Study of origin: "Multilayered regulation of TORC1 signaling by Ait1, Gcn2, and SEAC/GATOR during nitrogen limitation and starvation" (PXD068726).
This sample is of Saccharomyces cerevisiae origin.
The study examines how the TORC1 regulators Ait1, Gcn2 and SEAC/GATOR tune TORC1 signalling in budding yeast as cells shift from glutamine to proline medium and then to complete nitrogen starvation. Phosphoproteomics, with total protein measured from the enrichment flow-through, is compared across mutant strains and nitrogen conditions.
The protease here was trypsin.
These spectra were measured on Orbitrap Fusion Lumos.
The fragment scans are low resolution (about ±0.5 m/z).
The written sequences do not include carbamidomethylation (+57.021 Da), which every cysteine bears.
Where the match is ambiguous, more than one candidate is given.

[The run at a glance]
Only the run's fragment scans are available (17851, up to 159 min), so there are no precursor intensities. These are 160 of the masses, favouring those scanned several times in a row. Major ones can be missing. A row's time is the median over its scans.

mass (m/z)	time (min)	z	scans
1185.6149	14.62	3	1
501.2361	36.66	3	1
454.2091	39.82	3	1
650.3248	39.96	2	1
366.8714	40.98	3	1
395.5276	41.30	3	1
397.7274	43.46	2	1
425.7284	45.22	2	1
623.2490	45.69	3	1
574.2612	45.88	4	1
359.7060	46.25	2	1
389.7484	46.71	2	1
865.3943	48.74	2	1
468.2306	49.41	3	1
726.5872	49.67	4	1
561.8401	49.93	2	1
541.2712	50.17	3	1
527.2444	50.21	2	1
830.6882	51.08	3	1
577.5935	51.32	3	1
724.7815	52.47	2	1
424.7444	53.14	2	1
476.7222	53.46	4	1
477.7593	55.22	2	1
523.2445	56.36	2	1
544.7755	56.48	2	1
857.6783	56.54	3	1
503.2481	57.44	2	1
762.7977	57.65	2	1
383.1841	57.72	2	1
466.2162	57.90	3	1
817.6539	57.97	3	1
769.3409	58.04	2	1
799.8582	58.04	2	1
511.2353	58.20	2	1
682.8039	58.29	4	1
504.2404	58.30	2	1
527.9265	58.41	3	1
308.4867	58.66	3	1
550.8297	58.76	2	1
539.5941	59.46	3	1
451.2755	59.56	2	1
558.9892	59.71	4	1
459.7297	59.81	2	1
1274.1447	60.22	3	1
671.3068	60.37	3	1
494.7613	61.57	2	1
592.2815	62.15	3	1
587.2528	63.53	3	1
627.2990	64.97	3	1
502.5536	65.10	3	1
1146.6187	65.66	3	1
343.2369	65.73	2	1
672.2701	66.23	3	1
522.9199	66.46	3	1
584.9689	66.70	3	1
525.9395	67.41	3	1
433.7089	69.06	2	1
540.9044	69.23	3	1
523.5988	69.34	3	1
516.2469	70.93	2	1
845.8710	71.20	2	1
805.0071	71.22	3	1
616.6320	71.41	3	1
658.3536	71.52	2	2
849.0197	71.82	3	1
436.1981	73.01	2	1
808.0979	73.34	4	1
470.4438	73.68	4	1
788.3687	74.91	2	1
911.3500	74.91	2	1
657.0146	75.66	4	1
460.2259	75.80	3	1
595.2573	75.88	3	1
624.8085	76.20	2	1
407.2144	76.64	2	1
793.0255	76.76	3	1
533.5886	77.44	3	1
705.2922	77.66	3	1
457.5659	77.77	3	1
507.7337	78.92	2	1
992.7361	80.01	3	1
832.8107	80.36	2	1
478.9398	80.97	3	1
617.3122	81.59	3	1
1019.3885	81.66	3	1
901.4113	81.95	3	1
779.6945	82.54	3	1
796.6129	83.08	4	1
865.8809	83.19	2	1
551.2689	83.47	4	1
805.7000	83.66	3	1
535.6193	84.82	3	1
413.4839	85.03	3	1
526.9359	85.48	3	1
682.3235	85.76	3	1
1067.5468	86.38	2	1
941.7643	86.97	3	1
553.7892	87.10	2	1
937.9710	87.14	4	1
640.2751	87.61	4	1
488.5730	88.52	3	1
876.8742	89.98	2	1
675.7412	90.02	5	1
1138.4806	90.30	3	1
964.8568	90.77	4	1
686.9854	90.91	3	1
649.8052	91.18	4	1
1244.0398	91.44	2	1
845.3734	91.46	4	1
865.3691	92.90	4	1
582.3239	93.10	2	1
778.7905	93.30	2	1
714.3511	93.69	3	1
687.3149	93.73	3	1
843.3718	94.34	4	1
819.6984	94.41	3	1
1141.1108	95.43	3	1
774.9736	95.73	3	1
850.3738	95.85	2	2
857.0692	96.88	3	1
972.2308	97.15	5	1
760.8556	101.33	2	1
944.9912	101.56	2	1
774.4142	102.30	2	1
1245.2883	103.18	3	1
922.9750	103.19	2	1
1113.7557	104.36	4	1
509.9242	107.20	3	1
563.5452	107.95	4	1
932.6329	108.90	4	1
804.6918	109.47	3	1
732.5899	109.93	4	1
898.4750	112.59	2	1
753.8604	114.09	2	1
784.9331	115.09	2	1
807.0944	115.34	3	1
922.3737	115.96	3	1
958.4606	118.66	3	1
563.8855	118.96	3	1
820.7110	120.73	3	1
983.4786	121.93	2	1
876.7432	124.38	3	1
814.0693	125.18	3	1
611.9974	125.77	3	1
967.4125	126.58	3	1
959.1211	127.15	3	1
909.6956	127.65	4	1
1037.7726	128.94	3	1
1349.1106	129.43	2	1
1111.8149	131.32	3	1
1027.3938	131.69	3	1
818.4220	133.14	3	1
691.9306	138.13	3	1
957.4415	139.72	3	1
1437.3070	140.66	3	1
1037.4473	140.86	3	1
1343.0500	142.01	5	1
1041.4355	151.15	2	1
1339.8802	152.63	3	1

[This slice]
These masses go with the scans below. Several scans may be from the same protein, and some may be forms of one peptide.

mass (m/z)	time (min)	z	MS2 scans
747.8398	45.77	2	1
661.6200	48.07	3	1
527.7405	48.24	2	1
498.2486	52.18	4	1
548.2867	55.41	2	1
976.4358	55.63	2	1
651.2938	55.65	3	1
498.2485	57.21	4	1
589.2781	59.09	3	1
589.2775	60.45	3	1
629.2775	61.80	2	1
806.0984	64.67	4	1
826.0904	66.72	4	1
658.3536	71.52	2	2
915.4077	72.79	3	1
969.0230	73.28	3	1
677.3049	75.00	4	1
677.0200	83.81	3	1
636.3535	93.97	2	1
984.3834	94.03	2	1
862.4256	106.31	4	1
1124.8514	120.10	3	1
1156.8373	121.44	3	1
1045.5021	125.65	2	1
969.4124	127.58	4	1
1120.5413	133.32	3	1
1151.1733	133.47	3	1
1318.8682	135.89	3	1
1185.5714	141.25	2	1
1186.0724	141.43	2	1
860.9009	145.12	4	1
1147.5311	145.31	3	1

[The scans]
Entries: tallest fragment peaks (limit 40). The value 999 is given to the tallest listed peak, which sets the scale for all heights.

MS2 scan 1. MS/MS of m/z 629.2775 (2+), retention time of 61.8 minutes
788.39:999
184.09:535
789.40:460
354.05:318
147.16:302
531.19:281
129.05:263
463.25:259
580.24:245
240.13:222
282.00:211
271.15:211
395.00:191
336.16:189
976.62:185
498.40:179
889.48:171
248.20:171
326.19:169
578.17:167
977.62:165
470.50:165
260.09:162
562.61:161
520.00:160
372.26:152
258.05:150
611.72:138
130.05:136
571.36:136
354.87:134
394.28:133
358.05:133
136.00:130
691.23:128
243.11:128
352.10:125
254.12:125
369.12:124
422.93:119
Best match: S[Phospho]GGSTPLDSQTK - 90% or SGGS[Phospho]TPLDSQTK - 5%
Same sequence; the site is what is uncertain.
From: Bud neck protein 5 (BNI5, P53890)
Identified fragments for the leading candidate: 129.05 y1-H2O; 147.16 y1; 184.09 b3-H3PO4; 248.20 y2; 254.12 a3; 271.15 b4-H3PO4; 282.00 b3; 369.12 b4; 372.26 b5-H3PO4; 395.00 y7++; 463.25 y4; 578.17 y5; 580.24 prec-H3PO4++; 691.23 y6; 788.39 y7; 789.40 y7 iso1; 889.48 y8; 976.62 y9

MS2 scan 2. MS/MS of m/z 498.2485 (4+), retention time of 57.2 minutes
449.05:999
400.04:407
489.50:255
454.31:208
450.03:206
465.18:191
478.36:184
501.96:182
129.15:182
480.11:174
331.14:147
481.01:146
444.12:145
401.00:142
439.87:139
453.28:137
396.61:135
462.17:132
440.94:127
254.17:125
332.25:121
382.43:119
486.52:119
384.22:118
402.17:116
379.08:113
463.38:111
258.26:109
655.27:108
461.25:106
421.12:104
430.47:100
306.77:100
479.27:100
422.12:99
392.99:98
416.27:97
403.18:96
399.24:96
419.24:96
Best match: RPSHPLS[Phospho]PDHSSPIAPSK - 60% or RPSHPLSPDHSS[Phospho]PIAPSK - 20%
Same sequence; the site is what is uncertain.
From: Forkhead transcription factor HCM1 (HCM1, P25364)
Identified fragments for the leading candidate: 129.15 a1 or y1-H2O; 254.17 b2; 331.14 y3; 384.22 y4-H2O; 461.25 b4-NH3; 462.17 y9++; 478.36 b4

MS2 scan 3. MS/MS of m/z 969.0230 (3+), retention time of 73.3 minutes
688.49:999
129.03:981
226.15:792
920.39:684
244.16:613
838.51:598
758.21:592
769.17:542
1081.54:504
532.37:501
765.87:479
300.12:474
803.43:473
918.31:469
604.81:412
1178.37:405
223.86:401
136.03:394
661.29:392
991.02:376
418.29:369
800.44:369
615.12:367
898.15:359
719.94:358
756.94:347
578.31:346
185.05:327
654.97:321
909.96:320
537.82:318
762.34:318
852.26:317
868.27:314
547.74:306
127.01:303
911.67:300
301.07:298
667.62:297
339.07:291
Best match: DKLGGGS[Phospho]DDSDAS[Phospho]DGGDDYDDGVNRDK - 45% or DKLGGGS[Phospho]DDS[Phospho]DASDGGDDYDDGVNRDK - 30% or DKLGGGSDDS[Phospho]DAS[Phospho]DGGDDYDDGVNRDK - 15%
Same sequence; the site is what is uncertain.
From: SWR1-complex protein 5 (SWC5, P38326)
Identified fragments for the leading candidate: 136.03 imm(Y); 226.15 b2-H2O; 244.16 b2; 339.07 b7-H2O++ or b3-H2O; 418.29 y3; 532.37 y4; 661.29 y18+++; 688.49 y6; 769.17 b15++; 803.43 y7; 920.39 b26+++; 991.02 y18++; 1081.54 y9

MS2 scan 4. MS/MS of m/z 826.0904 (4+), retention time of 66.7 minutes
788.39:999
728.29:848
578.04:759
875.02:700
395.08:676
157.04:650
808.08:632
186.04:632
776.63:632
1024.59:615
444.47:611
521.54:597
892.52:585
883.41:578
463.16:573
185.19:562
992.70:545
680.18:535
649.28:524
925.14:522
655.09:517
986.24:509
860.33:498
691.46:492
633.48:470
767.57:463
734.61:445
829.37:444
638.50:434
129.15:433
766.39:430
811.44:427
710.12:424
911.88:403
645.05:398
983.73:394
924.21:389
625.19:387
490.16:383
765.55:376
Best match: LADQT[Phospho]PHDDNSENCPNRSGGST[Phospho]PLDSQTK - 25% or LADQT[Phospho]PHDDNSENCPNRS[Phospho]GGSTPLDSQTK - 15% or LADQT[Phospho]PHDDNSENCPNRSGGS[Phospho]TPLDSQTK - 15% or LADQT[Phospho]PHDDNS[Phospho]ENCPNRSGGSTPLDSQTK - 10%
Same sequence; the site is what is uncertain.
From: Bud neck protein 5 (BNI5, P53890), if the peptide is right
Identified fragments for the leading candidate: 129.15 y1-H2O; 157.04 a2; 185.19 b2; 463.16 y4; 578.04 y5; 691.46 y6; 788.39 y7

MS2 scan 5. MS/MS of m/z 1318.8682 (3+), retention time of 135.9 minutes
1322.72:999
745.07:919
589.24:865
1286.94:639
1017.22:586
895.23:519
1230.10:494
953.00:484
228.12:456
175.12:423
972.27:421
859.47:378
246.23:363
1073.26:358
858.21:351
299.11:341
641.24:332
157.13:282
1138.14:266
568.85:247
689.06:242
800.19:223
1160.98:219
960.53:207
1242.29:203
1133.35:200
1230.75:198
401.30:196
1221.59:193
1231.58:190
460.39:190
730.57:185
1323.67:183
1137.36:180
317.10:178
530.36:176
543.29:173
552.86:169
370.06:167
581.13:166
Best match: SSAAAS[Phospho]DNDSIDAIS[Phospho]DLEEDANDGLVDRDEDEGVER - 35% or SSAAASDNDS[Phospho]IDAIS[Phospho]DLEEDANDGLVDRDEDEGVER - 35% or SS[Phospho]AAASDNDSIDAIS[Phospho]DLEEDANDGLVDRDEDEGVER - 10% or S[Phospho]SAAASDNDSIDAIS[Phospho]DLEEDANDGLVDRDEDEGVER - 5%
Same sequence; the site is what is uncertain.
From: GPN-loop GTPase 1 (NPA3, P47122)
Identified fragments for the leading candidate: 157.13 y1-H2O or b2-H2O; 175.12 y1 or b2; 228.12 b3-H2O; 246.23 b3; 299.11 b4-H2O; 317.10 b4; 370.06 b5-H2O; 401.30 b9-H3PO4++; 460.39 y4; 552.86 y9++; 589.24 y5; 745.07 y13++; 859.47 y15++; 895.23 y16++; 953.00 y25+++ or b18-H2O++; 1017.22 y18++; 1138.14 y20++; 1230.10 y22-H3PO4++

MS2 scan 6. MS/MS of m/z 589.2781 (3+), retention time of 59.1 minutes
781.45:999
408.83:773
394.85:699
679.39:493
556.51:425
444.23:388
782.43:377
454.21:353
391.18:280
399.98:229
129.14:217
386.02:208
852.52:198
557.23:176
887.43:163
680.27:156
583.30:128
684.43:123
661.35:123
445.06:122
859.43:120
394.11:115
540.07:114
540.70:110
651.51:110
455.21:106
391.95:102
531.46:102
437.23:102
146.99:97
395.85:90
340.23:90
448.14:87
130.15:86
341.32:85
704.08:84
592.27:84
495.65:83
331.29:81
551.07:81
Best match: RSSFNSHAPTEPIS[Phospho]R - 98%
From: Transcriptional regulatory protein TOD6 (TOD6, P34219)
Identified fragments: 129.14 a1; 331.29 b3; 340.23 b6++; 408.83 b7++; 437.23 y3-H2O; 444.23 b8++; 454.21 y4-H3PO4; 531.46 b14+++ or y14-H2O+++; 556.51 prec-H3PO4+++; 592.27 b5; 661.35 b6-H2O; 679.39 b6; 680.27 b6 iso1; 684.43 y6-H3PO4; 704.08 b13-H2O++; 852.52 y8-H3PO4; 887.43 b8

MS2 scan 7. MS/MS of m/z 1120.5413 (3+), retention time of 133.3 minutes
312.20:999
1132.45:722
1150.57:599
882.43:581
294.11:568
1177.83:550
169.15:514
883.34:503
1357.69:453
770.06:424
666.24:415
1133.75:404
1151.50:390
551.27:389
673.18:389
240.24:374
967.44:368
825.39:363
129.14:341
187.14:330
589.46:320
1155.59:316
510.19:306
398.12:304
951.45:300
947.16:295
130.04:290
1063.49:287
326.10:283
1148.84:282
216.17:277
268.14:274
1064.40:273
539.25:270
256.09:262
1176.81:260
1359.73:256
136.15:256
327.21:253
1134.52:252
Best match: IPAVEYFGGESPVDVQSQVDSSSVSEDSAVFK - 90%
From: Fatty acid synthase subunit beta (FAS1, P07149)
Identified fragments: 129.14 y1-H2O; 136.15 imm(Y); 294.11 y2; 398.12 y7++; 510.19 b5; 551.27 y5; 666.24 y6; 673.18 b6; 882.43 y8; 1063.49 b10; 1132.45 b11-H2O; 1148.84 y22++; 1150.57 b11; 1151.50 b11 iso1; 1155.59 y11; 1357.69 y13

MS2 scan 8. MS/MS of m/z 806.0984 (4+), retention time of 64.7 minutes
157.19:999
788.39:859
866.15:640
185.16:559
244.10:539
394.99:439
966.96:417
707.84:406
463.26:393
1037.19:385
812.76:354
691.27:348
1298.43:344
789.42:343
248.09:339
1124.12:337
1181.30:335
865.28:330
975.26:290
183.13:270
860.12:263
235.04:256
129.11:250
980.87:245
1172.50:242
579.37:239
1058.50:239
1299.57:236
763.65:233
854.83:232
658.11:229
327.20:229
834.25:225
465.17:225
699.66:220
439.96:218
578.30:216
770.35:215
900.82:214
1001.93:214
Best match: LADQTPHDDNSENCPNRSGGST[Phospho]PLDSQTK - 45% or LADQTPHDDNSENCPNRS[Phospho]GGSTPLDSQTK - 20% or LADQTPHDDNSENCPNRSGGS[Phospho]TPLDSQTK - 20%
Same sequence; the site is what is uncertain.
From: Bud neck protein 5 (BNI5, P53890)
Identified fragments for the leading candidate: 129.11 y1-H2O; 157.19 a2; 185.16 b2; 248.09 y2; 394.99 y7++; 439.96 b8++; 463.26 y4; 578.30 y5; 691.27 y6; 770.35 y7-H2O; 788.39 y7; 789.42 y7 iso1; 812.76 y15++; 866.15 y23+++; 900.82 y17-H3PO4++; 1037.19 y28+++; 1172.50 y21++; 1181.30 y22-H3PO4++; 1298.43 y23++

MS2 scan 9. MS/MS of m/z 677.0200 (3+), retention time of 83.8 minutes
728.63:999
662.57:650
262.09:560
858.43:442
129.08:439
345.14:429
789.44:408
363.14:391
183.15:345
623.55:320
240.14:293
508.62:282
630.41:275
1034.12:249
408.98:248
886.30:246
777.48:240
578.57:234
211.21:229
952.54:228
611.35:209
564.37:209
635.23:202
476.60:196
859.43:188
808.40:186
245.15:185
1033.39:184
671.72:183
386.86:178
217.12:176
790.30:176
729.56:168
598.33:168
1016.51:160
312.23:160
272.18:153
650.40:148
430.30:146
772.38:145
Best match: FNTLPITSAKS[Phospho]PQNFRK - 95%
From: Forkhead transcription factor HCM1 (HCM1, P25364)
Identified fragments: 129.08 y1-H2O; 245.15 b2-NH3; 262.09 b2; 345.14 b3-H2O; 363.14 b3; 564.37 y4; 578.57 y9++; 623.55 y11-H3PO4++; 728.63 y13-H3PO4++ or y12++; 772.38 y6-NH3; 777.48 y13++; 789.44 y6; 858.43 y7-H3PO4; 859.43 y7-H3PO4 iso1

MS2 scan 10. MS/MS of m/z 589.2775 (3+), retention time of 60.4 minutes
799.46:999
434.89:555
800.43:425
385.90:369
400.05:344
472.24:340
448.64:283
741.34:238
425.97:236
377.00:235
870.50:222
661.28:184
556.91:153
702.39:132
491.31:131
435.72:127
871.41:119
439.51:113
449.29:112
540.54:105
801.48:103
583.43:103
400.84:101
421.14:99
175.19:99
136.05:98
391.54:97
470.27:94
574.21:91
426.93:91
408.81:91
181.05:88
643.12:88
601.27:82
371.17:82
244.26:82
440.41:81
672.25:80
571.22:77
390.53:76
Best match: RSS[Phospho]FNSHAPTEPISR - 65% or RS[Phospho]SFNSHAPTEPISR - 30%
Same sequence; the site is what is uncertain.
From: Transcriptional regulatory protein TOD6 (TOD6, P34219)
Identified fragments for the leading candidate: 175.19 y1; 244.26 b2; 400.05 y7++ or b7-H3PO4++; 448.64 b7++; 472.24 y4; 556.91 prec-H3PO4+++; 574.21 b5-H3PO4 or b10-H2O++; 601.27 y5; 661.28 b6-H3PO4; 672.25 b5; 702.39 y6; 741.34 b6-H2O; 799.46 y7; 800.43 y7 iso1; 870.50 y8; 871.41 y8 iso1

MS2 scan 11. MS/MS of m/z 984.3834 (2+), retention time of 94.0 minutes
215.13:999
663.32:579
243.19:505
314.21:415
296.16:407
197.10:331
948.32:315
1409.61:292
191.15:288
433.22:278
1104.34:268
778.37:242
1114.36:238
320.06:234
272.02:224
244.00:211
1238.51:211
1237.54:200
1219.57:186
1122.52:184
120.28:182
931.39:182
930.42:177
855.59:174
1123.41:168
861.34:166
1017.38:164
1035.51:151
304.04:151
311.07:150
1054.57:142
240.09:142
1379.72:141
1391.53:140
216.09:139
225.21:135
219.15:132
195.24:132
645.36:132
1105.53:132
Best match: EIAFGDDSSST[Phospho]DTEERE - 45% or EIAFGDDSSS[Phospho]TDTEERE - 35% or EIAFGDDSS[Phospho]STDTEERE - 15%
Same sequence; the site is what is uncertain.
From: MAP kinase kinase kinase SSK2 (SSK2, P53599)
Identified fragments for the leading candidate: 120.28 imm(F); 215.13 a2; 225.21 b2-H2O; 243.19 b2; 296.16 b3-H2O; 314.21 b3; 433.22 y3; 645.36 y5-H2O; 663.32 y5; 778.37 y6; 861.34 y7-H3PO4; 948.32 y8-H3PO4; 1035.51 y9-H3PO4; 1122.52 y10-H3PO4; 1237.54 y11-H3PO4; 1409.61 y13-H3PO4

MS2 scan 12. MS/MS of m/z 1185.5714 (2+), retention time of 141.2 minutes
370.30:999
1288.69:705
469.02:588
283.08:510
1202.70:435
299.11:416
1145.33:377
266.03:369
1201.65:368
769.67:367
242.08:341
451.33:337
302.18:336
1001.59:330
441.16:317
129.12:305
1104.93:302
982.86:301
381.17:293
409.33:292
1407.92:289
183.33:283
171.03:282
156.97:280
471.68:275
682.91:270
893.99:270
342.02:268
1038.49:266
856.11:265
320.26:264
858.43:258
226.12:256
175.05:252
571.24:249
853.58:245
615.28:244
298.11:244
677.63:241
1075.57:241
Best match: SPNAVYS[Phospho]PGESPLNTVQLFNR - 80% or SPNAVYSPGES[Phospho]PLNTVQLFNR - 5%
Same sequence; the site is what is uncertain.
From: MAP kinase kinase kinase SSK2 (SSK2, P53599)
Identified fragments for the leading candidate: 156.97 a2 or y1-H2O; 175.05 y1; 299.11 b3; 342.02 a4; 370.30 b4; 441.16 a5; 451.33 b5-H2O; 469.02 b5; 615.28 b6-NH3; 677.63 y5; 1201.65 y10; 1288.69 y11

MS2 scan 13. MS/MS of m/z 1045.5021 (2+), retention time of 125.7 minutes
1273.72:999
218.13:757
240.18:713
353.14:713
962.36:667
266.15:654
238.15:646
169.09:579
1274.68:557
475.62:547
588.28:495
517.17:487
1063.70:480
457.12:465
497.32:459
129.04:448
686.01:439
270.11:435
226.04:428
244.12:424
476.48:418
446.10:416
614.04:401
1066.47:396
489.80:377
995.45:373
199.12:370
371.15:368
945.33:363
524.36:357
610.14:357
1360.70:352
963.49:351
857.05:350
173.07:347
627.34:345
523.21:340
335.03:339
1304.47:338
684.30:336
Best match: YDS[Phospho]PVSSPITSASELGSIAK via the M+1 peak - 80% or YDSPVSS[Phospho]PITSASELGSIAK via the M+1 peak - 10%
Same sequence; the site is what is uncertain.
From: Bud neck protein 5 (BNI5, P53890)
Identified fragments for the leading candidate: 129.04 y1-H2O; 218.13 y2; 446.10 b3; 588.28 y6; 857.05 y18-H3PO4++; 962.36 y10; 963.49 y10 iso1; 1063.70 y11; 1273.72 y13; 1274.68 y13 iso1; 1360.70 y14

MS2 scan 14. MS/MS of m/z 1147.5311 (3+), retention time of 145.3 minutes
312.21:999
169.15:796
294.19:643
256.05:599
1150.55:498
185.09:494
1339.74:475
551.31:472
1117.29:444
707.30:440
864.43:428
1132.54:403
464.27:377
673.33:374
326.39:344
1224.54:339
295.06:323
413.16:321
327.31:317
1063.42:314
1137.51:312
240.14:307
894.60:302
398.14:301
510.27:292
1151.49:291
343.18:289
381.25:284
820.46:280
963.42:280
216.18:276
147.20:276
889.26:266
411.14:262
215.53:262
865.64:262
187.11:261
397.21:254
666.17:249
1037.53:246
Best match: IPAVEYFGGESPVDVQSQVDSSSVS[Phospho]EDSAVFK via the M+1 peak - 95%
From: Fatty acid synthase subunit beta (FAS1, P07149)
Identified fragments: 147.20 y1; 294.19 y2; 381.25 b4; 398.14 y7++; 464.27 y4; 510.27 b5; 551.31 y5; 666.17 y6; 673.33 b6; 820.46 b7; 864.43 y8-H3PO4; 963.42 y9-H3PO4; 1063.42 b10; 1132.54 b11-H2O; 1137.51 y11-H3PO4 or b22-H2O++; 1150.55 b11; 1151.49 b11 iso1; 1224.54 y12-H3PO4

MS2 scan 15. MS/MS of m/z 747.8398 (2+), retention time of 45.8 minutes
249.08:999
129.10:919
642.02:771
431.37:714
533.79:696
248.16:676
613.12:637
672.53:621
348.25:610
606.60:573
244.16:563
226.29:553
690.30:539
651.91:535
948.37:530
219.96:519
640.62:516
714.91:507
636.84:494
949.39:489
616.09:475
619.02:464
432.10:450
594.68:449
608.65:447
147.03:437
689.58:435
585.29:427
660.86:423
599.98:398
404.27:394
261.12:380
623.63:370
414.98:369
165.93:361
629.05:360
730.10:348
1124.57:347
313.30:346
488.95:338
Best match: QHS[Phospho]NPTISTTSNK - 55% or QHSNPTISTT[Phospho]SNK - 15% or QHSNPT[Phospho]ISTTSNK - 5%
Same sequence; the site is what is uncertain.
From: Uncharacterized protein YBR225W (YBR225W, P38321), if the peptide is right
Identified fragments for the leading candidate: 129.10 y1-H2O; 147.03 y1; 249.08 b2-NH3; 261.12 y2; 348.25 y3; 414.98 b3-H2O; 948.37 y9

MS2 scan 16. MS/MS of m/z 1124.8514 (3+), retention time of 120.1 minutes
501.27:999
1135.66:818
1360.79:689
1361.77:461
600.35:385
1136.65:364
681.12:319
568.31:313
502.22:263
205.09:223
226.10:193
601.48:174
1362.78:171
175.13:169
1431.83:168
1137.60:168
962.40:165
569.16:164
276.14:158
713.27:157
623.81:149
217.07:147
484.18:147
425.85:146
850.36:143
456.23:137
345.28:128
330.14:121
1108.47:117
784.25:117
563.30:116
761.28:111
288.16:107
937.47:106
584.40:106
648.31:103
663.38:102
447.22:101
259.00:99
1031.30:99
Best match: FGASEASS[Phospho]PYGQSMLDMTAPQPTSHIVPTQR via the M+1 peak - 35% or FGASEASSPY[Phospho]GQSMLDMTAPQPTSHIVPTQR via the M+1 peak - 20% or FGASEASSPYGQS[Phospho]MLDMTAPQPTSHIVPTQR via the M+1 peak - 15% or FGASEASSPYGQSMLDMT[Phospho]APQPTSHIVPTQR via the M+1 peak - 15%
Same sequence; the site is what is uncertain.
From: SED5-binding protein 3 (SFB3, P38810)
Identified fragments for the leading candidate: 175.13 y1; 205.09 b2; 276.14 b3; 425.85 y7++; 484.18 y4-NH3; 501.27 y4; 502.22 y4 iso1; 563.30 b6; 568.31 y10++; 600.35 y5; 601.48 y5 iso1; 681.12 y12++; 850.36 y7; 1135.66 y10; 1136.65 y10 iso1; 1360.79 y12; 1431.83 y13

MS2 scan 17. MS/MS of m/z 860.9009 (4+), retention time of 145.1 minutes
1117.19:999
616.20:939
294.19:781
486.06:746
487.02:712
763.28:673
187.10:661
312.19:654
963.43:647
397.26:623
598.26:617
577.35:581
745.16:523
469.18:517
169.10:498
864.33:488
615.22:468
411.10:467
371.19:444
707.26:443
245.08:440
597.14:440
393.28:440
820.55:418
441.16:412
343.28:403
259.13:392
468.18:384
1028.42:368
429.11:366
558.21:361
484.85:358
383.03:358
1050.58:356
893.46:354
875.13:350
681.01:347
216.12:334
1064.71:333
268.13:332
Best match: unassigned

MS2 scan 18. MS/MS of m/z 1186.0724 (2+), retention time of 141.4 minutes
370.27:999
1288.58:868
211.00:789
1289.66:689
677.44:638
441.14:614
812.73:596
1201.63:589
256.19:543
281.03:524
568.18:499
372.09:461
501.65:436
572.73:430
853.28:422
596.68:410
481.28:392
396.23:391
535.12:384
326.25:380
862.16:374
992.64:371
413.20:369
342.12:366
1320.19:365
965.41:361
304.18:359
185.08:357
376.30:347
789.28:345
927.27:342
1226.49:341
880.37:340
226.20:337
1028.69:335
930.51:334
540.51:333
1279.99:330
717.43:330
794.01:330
Best match: SPNAVYS[Phospho]PGESPLNTVQLFNR via the M+1 peak - 35% or SPNAVY[Phospho]SPGESPLNTVQLFNR via the M+1 peak - 30%
Same sequence; the site is what is uncertain.
From: MAP kinase kinase kinase SSK2 (SSK2, P53599), if the peptide is right
Identified fragments for the leading candidate: 185.08 b2; 370.27 b4; 677.44 y5; 1201.63 y10; 1288.58 y11; 1289.66 y11 iso1

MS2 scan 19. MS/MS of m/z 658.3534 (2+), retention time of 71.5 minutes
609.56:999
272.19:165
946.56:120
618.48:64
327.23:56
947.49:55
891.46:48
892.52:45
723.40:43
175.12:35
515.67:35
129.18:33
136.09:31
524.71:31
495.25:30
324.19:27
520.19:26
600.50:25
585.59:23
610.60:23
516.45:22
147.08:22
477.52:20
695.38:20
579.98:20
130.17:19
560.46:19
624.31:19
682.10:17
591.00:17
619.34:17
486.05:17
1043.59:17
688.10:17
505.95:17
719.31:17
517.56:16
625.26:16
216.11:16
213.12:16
Best match: VARPLSVPGS[Phospho]PR - 99%
From: Glycogen [starch] synthase isoform 2 (GSY2, P27472)
Identified fragments: 175.12 y1; 272.19 y2; 327.23 b3; 495.25 y5-H3PO4; 520.19 b5-NH3; 609.56 prec-H3PO4++; 695.38 a7; 723.40 b7; 891.46 y9-H3PO4; 946.56 b10-H3PO4; 947.49 b10-H3PO4 iso1; 1043.59 b11-H3PO4

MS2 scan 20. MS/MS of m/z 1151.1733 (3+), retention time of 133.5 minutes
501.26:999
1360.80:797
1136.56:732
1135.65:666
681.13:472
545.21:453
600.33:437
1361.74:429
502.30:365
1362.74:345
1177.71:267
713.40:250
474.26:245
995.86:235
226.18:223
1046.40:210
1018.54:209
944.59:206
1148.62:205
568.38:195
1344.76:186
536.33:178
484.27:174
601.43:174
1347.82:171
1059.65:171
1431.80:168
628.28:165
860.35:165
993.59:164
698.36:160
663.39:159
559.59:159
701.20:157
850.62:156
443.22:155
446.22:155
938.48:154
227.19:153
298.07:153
Best match: FGAS[Phospho]EASS[Phospho]PYGQSMLDMTAPQPTSHIVPTQR - 20% or FGAS[Phospho]EASSPYGQS[Phospho]MLDMTAPQPTSHIVPTQR - 15% or FGASEASS[Phospho]PYGQS[Phospho]MLDMTAPQPTSHIVPTQR - 10% or FGAS[Phospho]EASSPYGQSMLDMT[Phospho]APQPTSHIVPTQR - 5%
Same sequence; the site is what is uncertain.
From: SED5-binding protein 3 (SFB3, P38810), if the peptide is right
Identified fragments for the leading candidate: 443.22 b4; 474.26 b5-H3PO4; 484.27 y4-NH3; 501.26 y4; 502.30 y4 iso1; 545.21 b6-H3PO4; 568.38 y10++; 600.33 y5; 601.43 y5 iso1; 681.13 y12++; 713.40 y6; 850.62 y7; 1046.40 b19++ or b20-H3PO4++; 1059.65 y28+++; 1135.65 y10; 1360.80 y12; 1431.80 y13

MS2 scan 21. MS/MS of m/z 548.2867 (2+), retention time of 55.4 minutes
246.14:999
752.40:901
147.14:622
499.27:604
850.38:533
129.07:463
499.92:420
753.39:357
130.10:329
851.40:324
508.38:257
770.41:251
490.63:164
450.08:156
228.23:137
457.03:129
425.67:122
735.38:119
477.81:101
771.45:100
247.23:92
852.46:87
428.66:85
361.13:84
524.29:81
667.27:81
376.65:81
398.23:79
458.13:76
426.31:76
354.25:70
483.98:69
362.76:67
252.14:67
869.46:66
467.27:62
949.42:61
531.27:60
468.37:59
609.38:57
Best match: LQRS[Phospho]GIDVK - 99%
From: Vacuolar protein 8 (VAC8, P39968)
Identified fragments: 129.07 y1-H2O; 147.14 y1; 228.23 y2-H2O; 246.14 y2; 361.13 y3; 376.65 b7-H3PO4++; 398.23 b3; 425.67 b7++; 426.31 b8-H3PO4++; 467.27 b4-H3PO4; 499.27 prec-H3PO4++; 524.29 b5-H3PO4; 531.27 y5; 735.38 b6; 752.40 b7-H3PO4; 753.39 b7-H3PO4 iso1; 850.38 b7; 851.40 b7 iso1; 949.42 b8

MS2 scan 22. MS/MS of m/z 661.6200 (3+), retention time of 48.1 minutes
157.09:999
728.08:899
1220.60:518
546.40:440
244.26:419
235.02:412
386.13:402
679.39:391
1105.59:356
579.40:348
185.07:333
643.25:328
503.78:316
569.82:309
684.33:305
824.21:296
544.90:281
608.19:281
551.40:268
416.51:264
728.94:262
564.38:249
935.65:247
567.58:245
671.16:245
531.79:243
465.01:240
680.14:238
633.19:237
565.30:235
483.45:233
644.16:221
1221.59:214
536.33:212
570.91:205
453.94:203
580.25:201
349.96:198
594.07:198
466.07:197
Best match: LADQTPHDDNSENCPNR - 99%
From: Bud neck protein 5 (BNI5, P53890)
Identified fragments: 386.13 y3; 546.40 y4; 679.39 y11++; 728.08 y12++; 935.65 y16++; 1105.59 y9; 1220.60 y10; 1221.59 y10 iso1

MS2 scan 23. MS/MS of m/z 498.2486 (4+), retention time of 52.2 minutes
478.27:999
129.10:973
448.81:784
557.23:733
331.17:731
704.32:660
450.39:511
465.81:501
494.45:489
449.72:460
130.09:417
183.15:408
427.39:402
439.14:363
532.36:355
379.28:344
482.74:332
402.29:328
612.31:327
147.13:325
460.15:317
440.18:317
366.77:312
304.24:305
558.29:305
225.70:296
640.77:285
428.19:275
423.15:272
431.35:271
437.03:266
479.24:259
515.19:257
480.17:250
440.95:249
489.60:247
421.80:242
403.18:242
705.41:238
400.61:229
Best match: RPSHPLS[Phospho]PDHSSPIAPSK - 85% or RPSHPLSPDHSS[Phospho]PIAPSK - 10%
Same sequence; the site is what is uncertain.
From: Forkhead transcription factor HCM1 (HCM1, P25364)
Identified fragments for the leading candidate: 129.10 a1 or y1-H2O; 147.13 y1; 331.17 y3; 379.28 b7-H3PO4++ or y11+++; 402.29 y4; 431.35 b11+++; 478.27 b4; 479.24 b4 iso1; 515.19 y5; 612.31 y6; 640.77 b12-H3PO4++

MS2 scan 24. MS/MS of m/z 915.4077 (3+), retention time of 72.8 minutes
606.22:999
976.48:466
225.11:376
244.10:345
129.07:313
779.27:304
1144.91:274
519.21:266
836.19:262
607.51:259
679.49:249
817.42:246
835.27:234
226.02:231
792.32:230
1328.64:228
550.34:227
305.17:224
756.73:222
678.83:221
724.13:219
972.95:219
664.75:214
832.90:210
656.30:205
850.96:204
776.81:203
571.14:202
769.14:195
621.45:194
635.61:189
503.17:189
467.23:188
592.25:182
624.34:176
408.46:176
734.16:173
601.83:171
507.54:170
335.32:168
Best match: HSQLASTSHTTS[Phospho]PSVS[Phospho]PSISSSSSPK - 30% or HSQLASTS[Phospho]HTTSPSVS[Phospho]PSISSSSSPK - 15% or HSQLAST[Phospho]SHTTSPSVS[Phospho]PSISSSSSPK - 10% or HSQLASTSHT[Phospho]TSPSVS[Phospho]PSISSSSSPK - 5%
Same sequence; the site is what is uncertain.
From: Uncharacterized protein YBR225W (YBR225W, P38321), if the peptide is right
Identified fragments for the leading candidate: 129.07 y1-H2O; 225.11 b2; 244.10 y2; 519.21 b5-H2O; 592.25 y6; 606.22 b6-H2O; 624.34 b6; 656.30 y13-H2O++; 679.49 y7; 792.32 y8; 836.19 b16-H3PO4++; 976.48 y10; 1328.64 y14-H3PO4

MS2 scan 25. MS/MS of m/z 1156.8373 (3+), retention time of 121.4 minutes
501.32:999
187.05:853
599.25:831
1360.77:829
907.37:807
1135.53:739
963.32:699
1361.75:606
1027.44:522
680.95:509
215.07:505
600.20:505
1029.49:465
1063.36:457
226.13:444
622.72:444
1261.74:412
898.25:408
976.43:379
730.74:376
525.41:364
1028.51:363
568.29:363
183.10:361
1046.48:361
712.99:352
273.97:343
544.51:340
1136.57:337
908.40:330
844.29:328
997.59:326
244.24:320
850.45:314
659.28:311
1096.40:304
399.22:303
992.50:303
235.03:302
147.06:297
Best match: FGAS[Phospho]EASS[Phospho]PYGQSMLDM[Oxidation]TAPQPTSHIVPTQR via the M+1 peak - 25% or FGASEAS[Phospho]S[Phospho]PYGQSMLDM[Oxidation]TAPQPTSHIVPTQR via the M+1 peak - 20% or FGASEASS[Phospho]PY[Phospho]GQSMLDM[Oxidation]TAPQPTSHIVPTQR via the M+1 peak - 15% or FGAS[Phospho]EASS[Phospho]PYGQSM[Oxidation]LDMTAPQPTSHIVPTQR via the M+1 peak - 5%
Same sequence; the site is what is uncertain.
From: SED5-binding protein 3 (SFB3, P38810), if the peptide is right
Identified fragments for the leading candidate: 501.32 y4; 599.25 y16+++; 850.45 y7; 898.25 y16++; 1063.36 y19++; 1135.53 y10; 1136.57 y10 iso1; 1360.77 y12; 1361.75 y12 iso1

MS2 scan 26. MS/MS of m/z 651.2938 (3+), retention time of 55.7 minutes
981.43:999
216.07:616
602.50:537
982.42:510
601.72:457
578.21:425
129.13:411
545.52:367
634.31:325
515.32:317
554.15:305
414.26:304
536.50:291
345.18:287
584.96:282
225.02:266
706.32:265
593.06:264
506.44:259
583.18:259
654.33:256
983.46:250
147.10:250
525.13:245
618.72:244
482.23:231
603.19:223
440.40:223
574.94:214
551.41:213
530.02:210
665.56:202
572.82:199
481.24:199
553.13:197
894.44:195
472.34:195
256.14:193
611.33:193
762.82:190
Best match: TNELEGNNVSSNDSESQK - 90%
From: Chromatin-remodeling ATPase INO80 (INO80, P53115)
Identified fragments: 129.13 y1-H2O; 147.10 y1; 216.07 b2; 345.18 b3 or y3-NH3; 482.23 y9-H2O++; 530.02 b10++; 578.21 y5; 894.44 y8; 981.43 y9; 982.42 y9 iso1

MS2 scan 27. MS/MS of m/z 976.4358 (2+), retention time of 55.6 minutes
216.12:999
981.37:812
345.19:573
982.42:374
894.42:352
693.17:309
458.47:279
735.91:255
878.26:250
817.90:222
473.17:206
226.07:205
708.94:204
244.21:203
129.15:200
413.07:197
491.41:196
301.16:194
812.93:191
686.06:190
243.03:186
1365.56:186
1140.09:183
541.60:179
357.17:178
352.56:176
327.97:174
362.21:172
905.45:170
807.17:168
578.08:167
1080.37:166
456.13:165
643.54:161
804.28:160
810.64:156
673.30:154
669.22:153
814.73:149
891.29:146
Same neutral mass as scan 26, at another charge and at about the same time. Shared peaks include scan 26's b2, y5, y8 and y9.
Best match: TNELEGNNVSSNDSESQK - 99%
From: Chromatin-remodeling ATPase INO80 (INO80, P53115)
Identified fragments: 129.15 y1-H2O; 216.12 b2; 327.97 b3-NH3; 345.19 b3; 362.21 y3; 458.47 b4; 473.17 y4-H2O; 491.41 y4 or y9++; 578.08 y5; 693.17 y6; 804.28 y15++; 807.17 y7; 894.42 y8; 981.37 y9; 982.42 y9 iso1; 1080.37 y10; 1365.56 y13

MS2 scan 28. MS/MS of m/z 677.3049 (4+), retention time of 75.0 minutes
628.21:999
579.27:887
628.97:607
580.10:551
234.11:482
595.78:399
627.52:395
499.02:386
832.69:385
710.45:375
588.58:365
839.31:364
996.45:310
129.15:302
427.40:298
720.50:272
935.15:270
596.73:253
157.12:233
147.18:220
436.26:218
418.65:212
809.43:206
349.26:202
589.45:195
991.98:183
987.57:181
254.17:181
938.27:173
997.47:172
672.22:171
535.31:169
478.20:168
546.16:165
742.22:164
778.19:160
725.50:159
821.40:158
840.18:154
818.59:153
Best match: LAS[Phospho]MNKIENADGEHEDVTHVSDSK - 99%
From: MAP kinase kinase kinase SSK2 (SSK2, P53599)
Identified fragments: 129.15 y1-H2O; 147.18 y1; 157.12 a2; 234.11 y2; 254.17 b3-H3PO4; 349.26 y3; 436.26 y4; 535.31 y5; 579.27 b5-H2O; 627.52 y11++ or b6-H3PO4; 720.50 y13++; 742.22 y20+++; 778.19 y14++; 821.40 b7-NH3; 935.15 y17++; 987.57 y9

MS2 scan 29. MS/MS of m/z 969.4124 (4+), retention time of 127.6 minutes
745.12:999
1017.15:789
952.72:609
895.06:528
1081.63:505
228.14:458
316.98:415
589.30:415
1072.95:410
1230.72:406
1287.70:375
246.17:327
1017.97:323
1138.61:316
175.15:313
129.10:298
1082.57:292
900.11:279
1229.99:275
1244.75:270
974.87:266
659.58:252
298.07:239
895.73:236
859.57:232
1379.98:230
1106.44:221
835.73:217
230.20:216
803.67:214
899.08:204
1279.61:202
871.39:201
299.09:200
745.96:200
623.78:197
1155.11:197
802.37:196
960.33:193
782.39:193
Best match: SSAAASDNDSIDAIS[Phospho]DLEEDANDGLVDRDEDEGVER - 65% or SSAAASDNDS[Phospho]IDAISDLEEDANDGLVDRDEDEGVER - 10% or SSAAAS[Phospho]DNDSIDAISDLEEDANDGLVDRDEDEGVER - 10%
Same sequence; the site is what is uncertain.
From: GPN-loop GTPase 1 (NPA3, P47122)
Identified fragments for the leading candidate: 175.15 y1; 228.14 b3-H2O; 246.17 b3; 589.30 y5; 745.12 y13++; 802.37 y14++ or b9-NH3; 859.57 y15++; 895.06 y16++; 952.72 y25+++ or y17++; 1017.15 y18++; 1081.63 y19++; 1106.44 a12; 1229.99 b25-H3PO4++ or y22-H3PO4++

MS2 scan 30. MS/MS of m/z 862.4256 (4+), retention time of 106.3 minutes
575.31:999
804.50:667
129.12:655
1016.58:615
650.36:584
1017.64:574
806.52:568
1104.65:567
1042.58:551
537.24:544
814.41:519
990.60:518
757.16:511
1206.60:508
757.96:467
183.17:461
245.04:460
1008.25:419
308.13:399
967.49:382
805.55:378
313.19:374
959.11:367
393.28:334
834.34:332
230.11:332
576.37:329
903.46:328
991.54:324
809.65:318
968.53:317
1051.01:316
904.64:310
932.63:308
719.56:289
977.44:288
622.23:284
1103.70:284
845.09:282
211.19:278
Best match: TAQVHIPTENEANKS[Phospho]TDDPSQLSVTQPFIAK - 35% or TAQVHIPTENEANKSTDDPS[Phospho]QLSVTQPFIAK - 25% or TAQVHIPTENEANKST[Phospho]DDPSQLSVTQPFIAK - 15% or TAQVHIPT[Phospho]ENEANKSTDDPSQLSVTQPFIAK - 10%
Same sequence; the site is what is uncertain.
From: Bud neck protein 5 (BNI5, P53890)
Identified fragments for the leading candidate: 129.12 y1-H2O; 313.19 y3-H2O; 537.24 b5; 575.31 y5; 576.37 y5 iso1; 622.23 a6; 650.36 b6; 719.56 y19+++; 804.50 y7; 805.55 y7 iso1; 903.46 y8; 959.11 b17++; 967.49 b18-H3PO4++; 977.44 b9; 990.60 y9; 991.54 y9 iso1; 1103.70 y10

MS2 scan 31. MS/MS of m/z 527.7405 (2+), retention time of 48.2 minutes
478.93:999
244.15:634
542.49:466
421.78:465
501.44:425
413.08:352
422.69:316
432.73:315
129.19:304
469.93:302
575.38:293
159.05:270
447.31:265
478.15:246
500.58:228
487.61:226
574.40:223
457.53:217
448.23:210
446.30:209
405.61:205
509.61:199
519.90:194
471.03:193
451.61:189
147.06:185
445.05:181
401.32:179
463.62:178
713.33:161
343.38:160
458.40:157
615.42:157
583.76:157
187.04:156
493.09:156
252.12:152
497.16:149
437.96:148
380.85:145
Best match: unidentified

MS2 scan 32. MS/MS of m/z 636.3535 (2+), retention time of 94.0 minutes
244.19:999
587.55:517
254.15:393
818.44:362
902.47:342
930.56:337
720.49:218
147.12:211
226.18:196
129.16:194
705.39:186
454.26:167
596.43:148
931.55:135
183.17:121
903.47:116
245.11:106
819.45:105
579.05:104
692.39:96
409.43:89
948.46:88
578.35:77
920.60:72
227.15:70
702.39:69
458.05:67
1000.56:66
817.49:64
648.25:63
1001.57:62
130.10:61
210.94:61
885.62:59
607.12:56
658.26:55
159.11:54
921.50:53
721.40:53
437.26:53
Best match: RPS[Phospho]NIGLPLPK - 99%
From: MAP kinase kinase kinase SSK2 (SSK2, P53599)
Identified fragments: 129.16 a1 or y1-H2O; 147.12 y1; 226.18 a2 or y2-H2O; 244.19 y2; 254.15 b2; 409.43 b8-H3PO4++; 437.26 b4-H3PO4; 454.26 y4; 587.55 prec-H3PO4++; 648.25 b5; 705.39 b6; 720.49 b7-H3PO4 or y7-NH3; 817.49 b8-H3PO4; 818.44 b7; 819.45 b7 iso1; 920.60 y9-H3PO4; 921.50 y9-H3PO4 iso1; 930.56 b9-H3PO4; 931.55 b9-H3PO4 iso1

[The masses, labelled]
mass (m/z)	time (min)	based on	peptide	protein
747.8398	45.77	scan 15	QHS[Phospho]NPTISTTSNK (uncertain)	YBR225W, if the peptide is right
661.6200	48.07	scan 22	LADQTPHDDNSENCPNR	BNI5
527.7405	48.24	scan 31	unassigned	-
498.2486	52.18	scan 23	RPSHPLS[Phospho]PDHSSPIAPSK (site uncertain)	HCM1
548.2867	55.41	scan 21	LQRS[Phospho]GIDVK	VAC8
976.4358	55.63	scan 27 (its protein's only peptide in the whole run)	TNELEGNNVSSNDSESQK	INO80 (rests on one peptide)
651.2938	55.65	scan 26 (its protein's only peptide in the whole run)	TNELEGNNVSSNDSESQK	INO80 (rests on one peptide)
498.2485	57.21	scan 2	RPSHPLS[Phospho]PDHSSPIAPSK (site uncertain)	HCM1
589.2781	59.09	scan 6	RSSFNSHAPTEPIS[Phospho]R	TOD6
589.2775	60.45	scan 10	RSS[Phospho]FNSHAPTEPISR (site uncertain)	TOD6
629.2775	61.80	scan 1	S[Phospho]GGSTPLDSQTK (site uncertain)	BNI5
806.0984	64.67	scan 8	LADQTPHDDNSENCPNRSGGST[Phospho]PLDSQTK (site uncertain)	BNI5
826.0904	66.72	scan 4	LADQT[Phospho]PHDDNSENCPNRSGGST[Phospho]PLDSQTK (only a guess)	BNI5, if the peptide is right
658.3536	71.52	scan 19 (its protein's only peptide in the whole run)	VARPLSVPGS[Phospho]PR	GSY2 (rests on one peptide)
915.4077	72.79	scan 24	HSQLASTSHTTS[Phospho]PSVS[Phospho]PSISSSSSPK (only a guess)	YBR225W, if the peptide is right
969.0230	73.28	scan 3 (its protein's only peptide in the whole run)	DKLGGGS[Phospho]DDSDAS[Phospho]DGGDDYDDGVNRDK (site uncertain)	SWC5 (rests on one peptide)
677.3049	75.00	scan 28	LAS[Phospho]MNKIENADGEHEDVTHVSDSK	SSK2
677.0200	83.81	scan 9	FNTLPITSAKS[Phospho]PQNFRK	HCM1
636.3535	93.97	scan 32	RPS[Phospho]NIGLPLPK	SSK2
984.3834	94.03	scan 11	EIAFGDDSSST[Phospho]DTEERE (site uncertain)	SSK2
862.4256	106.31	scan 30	TAQVHIPTENEANKS[Phospho]TDDPSQLSVTQPFIAK (site uncertain)	BNI5
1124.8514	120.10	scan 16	FGASEASS[Phospho]PYGQSMLDMTAPQPTSHIVPTQR via the M+1 peak (site uncertain)	SFB3
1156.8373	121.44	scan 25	FGAS[Phospho]EASS[Phospho]PYGQSMLDM[Oxidation]TAPQPTSHIVPTQR via the M+1 peak (only a guess)	SFB3, if the peptide is right
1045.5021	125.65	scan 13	YDS[Phospho]PVSSPITSASELGSIAK via the M+1 peak (site uncertain)	BNI5
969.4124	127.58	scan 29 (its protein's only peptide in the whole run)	SSAAASDNDSIDAIS[Phospho]DLEEDANDGLVDRDEDEGVER (site uncertain)	NPA3 (rests on one peptide)
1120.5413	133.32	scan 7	IPAVEYFGGESPVDVQSQVDSSSVSEDSAVFK	FAS1
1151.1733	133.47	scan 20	FGAS[Phospho]EASS[Phospho]PYGQSMLDMTAPQPTSHIVPTQR (only a guess)	SFB3, if the peptide is right
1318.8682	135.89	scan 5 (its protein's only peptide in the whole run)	SSAAAS[Phospho]DNDSIDAIS[Phospho]DLEEDANDGLVDRDEDEGVER (site uncertain)	NPA3 (rests on one peptide)
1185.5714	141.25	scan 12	SPNAVYS[Phospho]PGESPLNTVQLFNR (site uncertain)	SSK2
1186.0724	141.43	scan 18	SPNAVYS[Phospho]PGESPLNTVQLFNR via the M+1 peak (only a guess)	SSK2, if the peptide is right
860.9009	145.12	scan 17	unassigned	-
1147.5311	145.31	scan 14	IPAVEYFGGESPVDVQSQVDSSSVS[Phospho]EDSAVFK via the M+1 peak	FAS1

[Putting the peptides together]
- Scans 1, 8, 13, 22 and 30: 5 peptides of Bud neck protein 5 (BNI5, P53890). These scans cover residues 83-113, 253-281 and 344-363 of its 448 residues. Scan 4 may belong here too.
- Scans 2, 9 and 23: 2 peptides of Forkhead transcription factor HCM1 (HCM1, P25364). These scans cover residues 55-72 and 340-356 of its 564 residues.
- Scans 11, 12, 28 and 32: 4 peptides of MAP kinase kinase kinase SSK2 (SSK2, P53599). These scans cover residues 68-88, 116-126, 1422-1445 and 1563-1579 of its 1579 residues. Scan 18 may belong here too.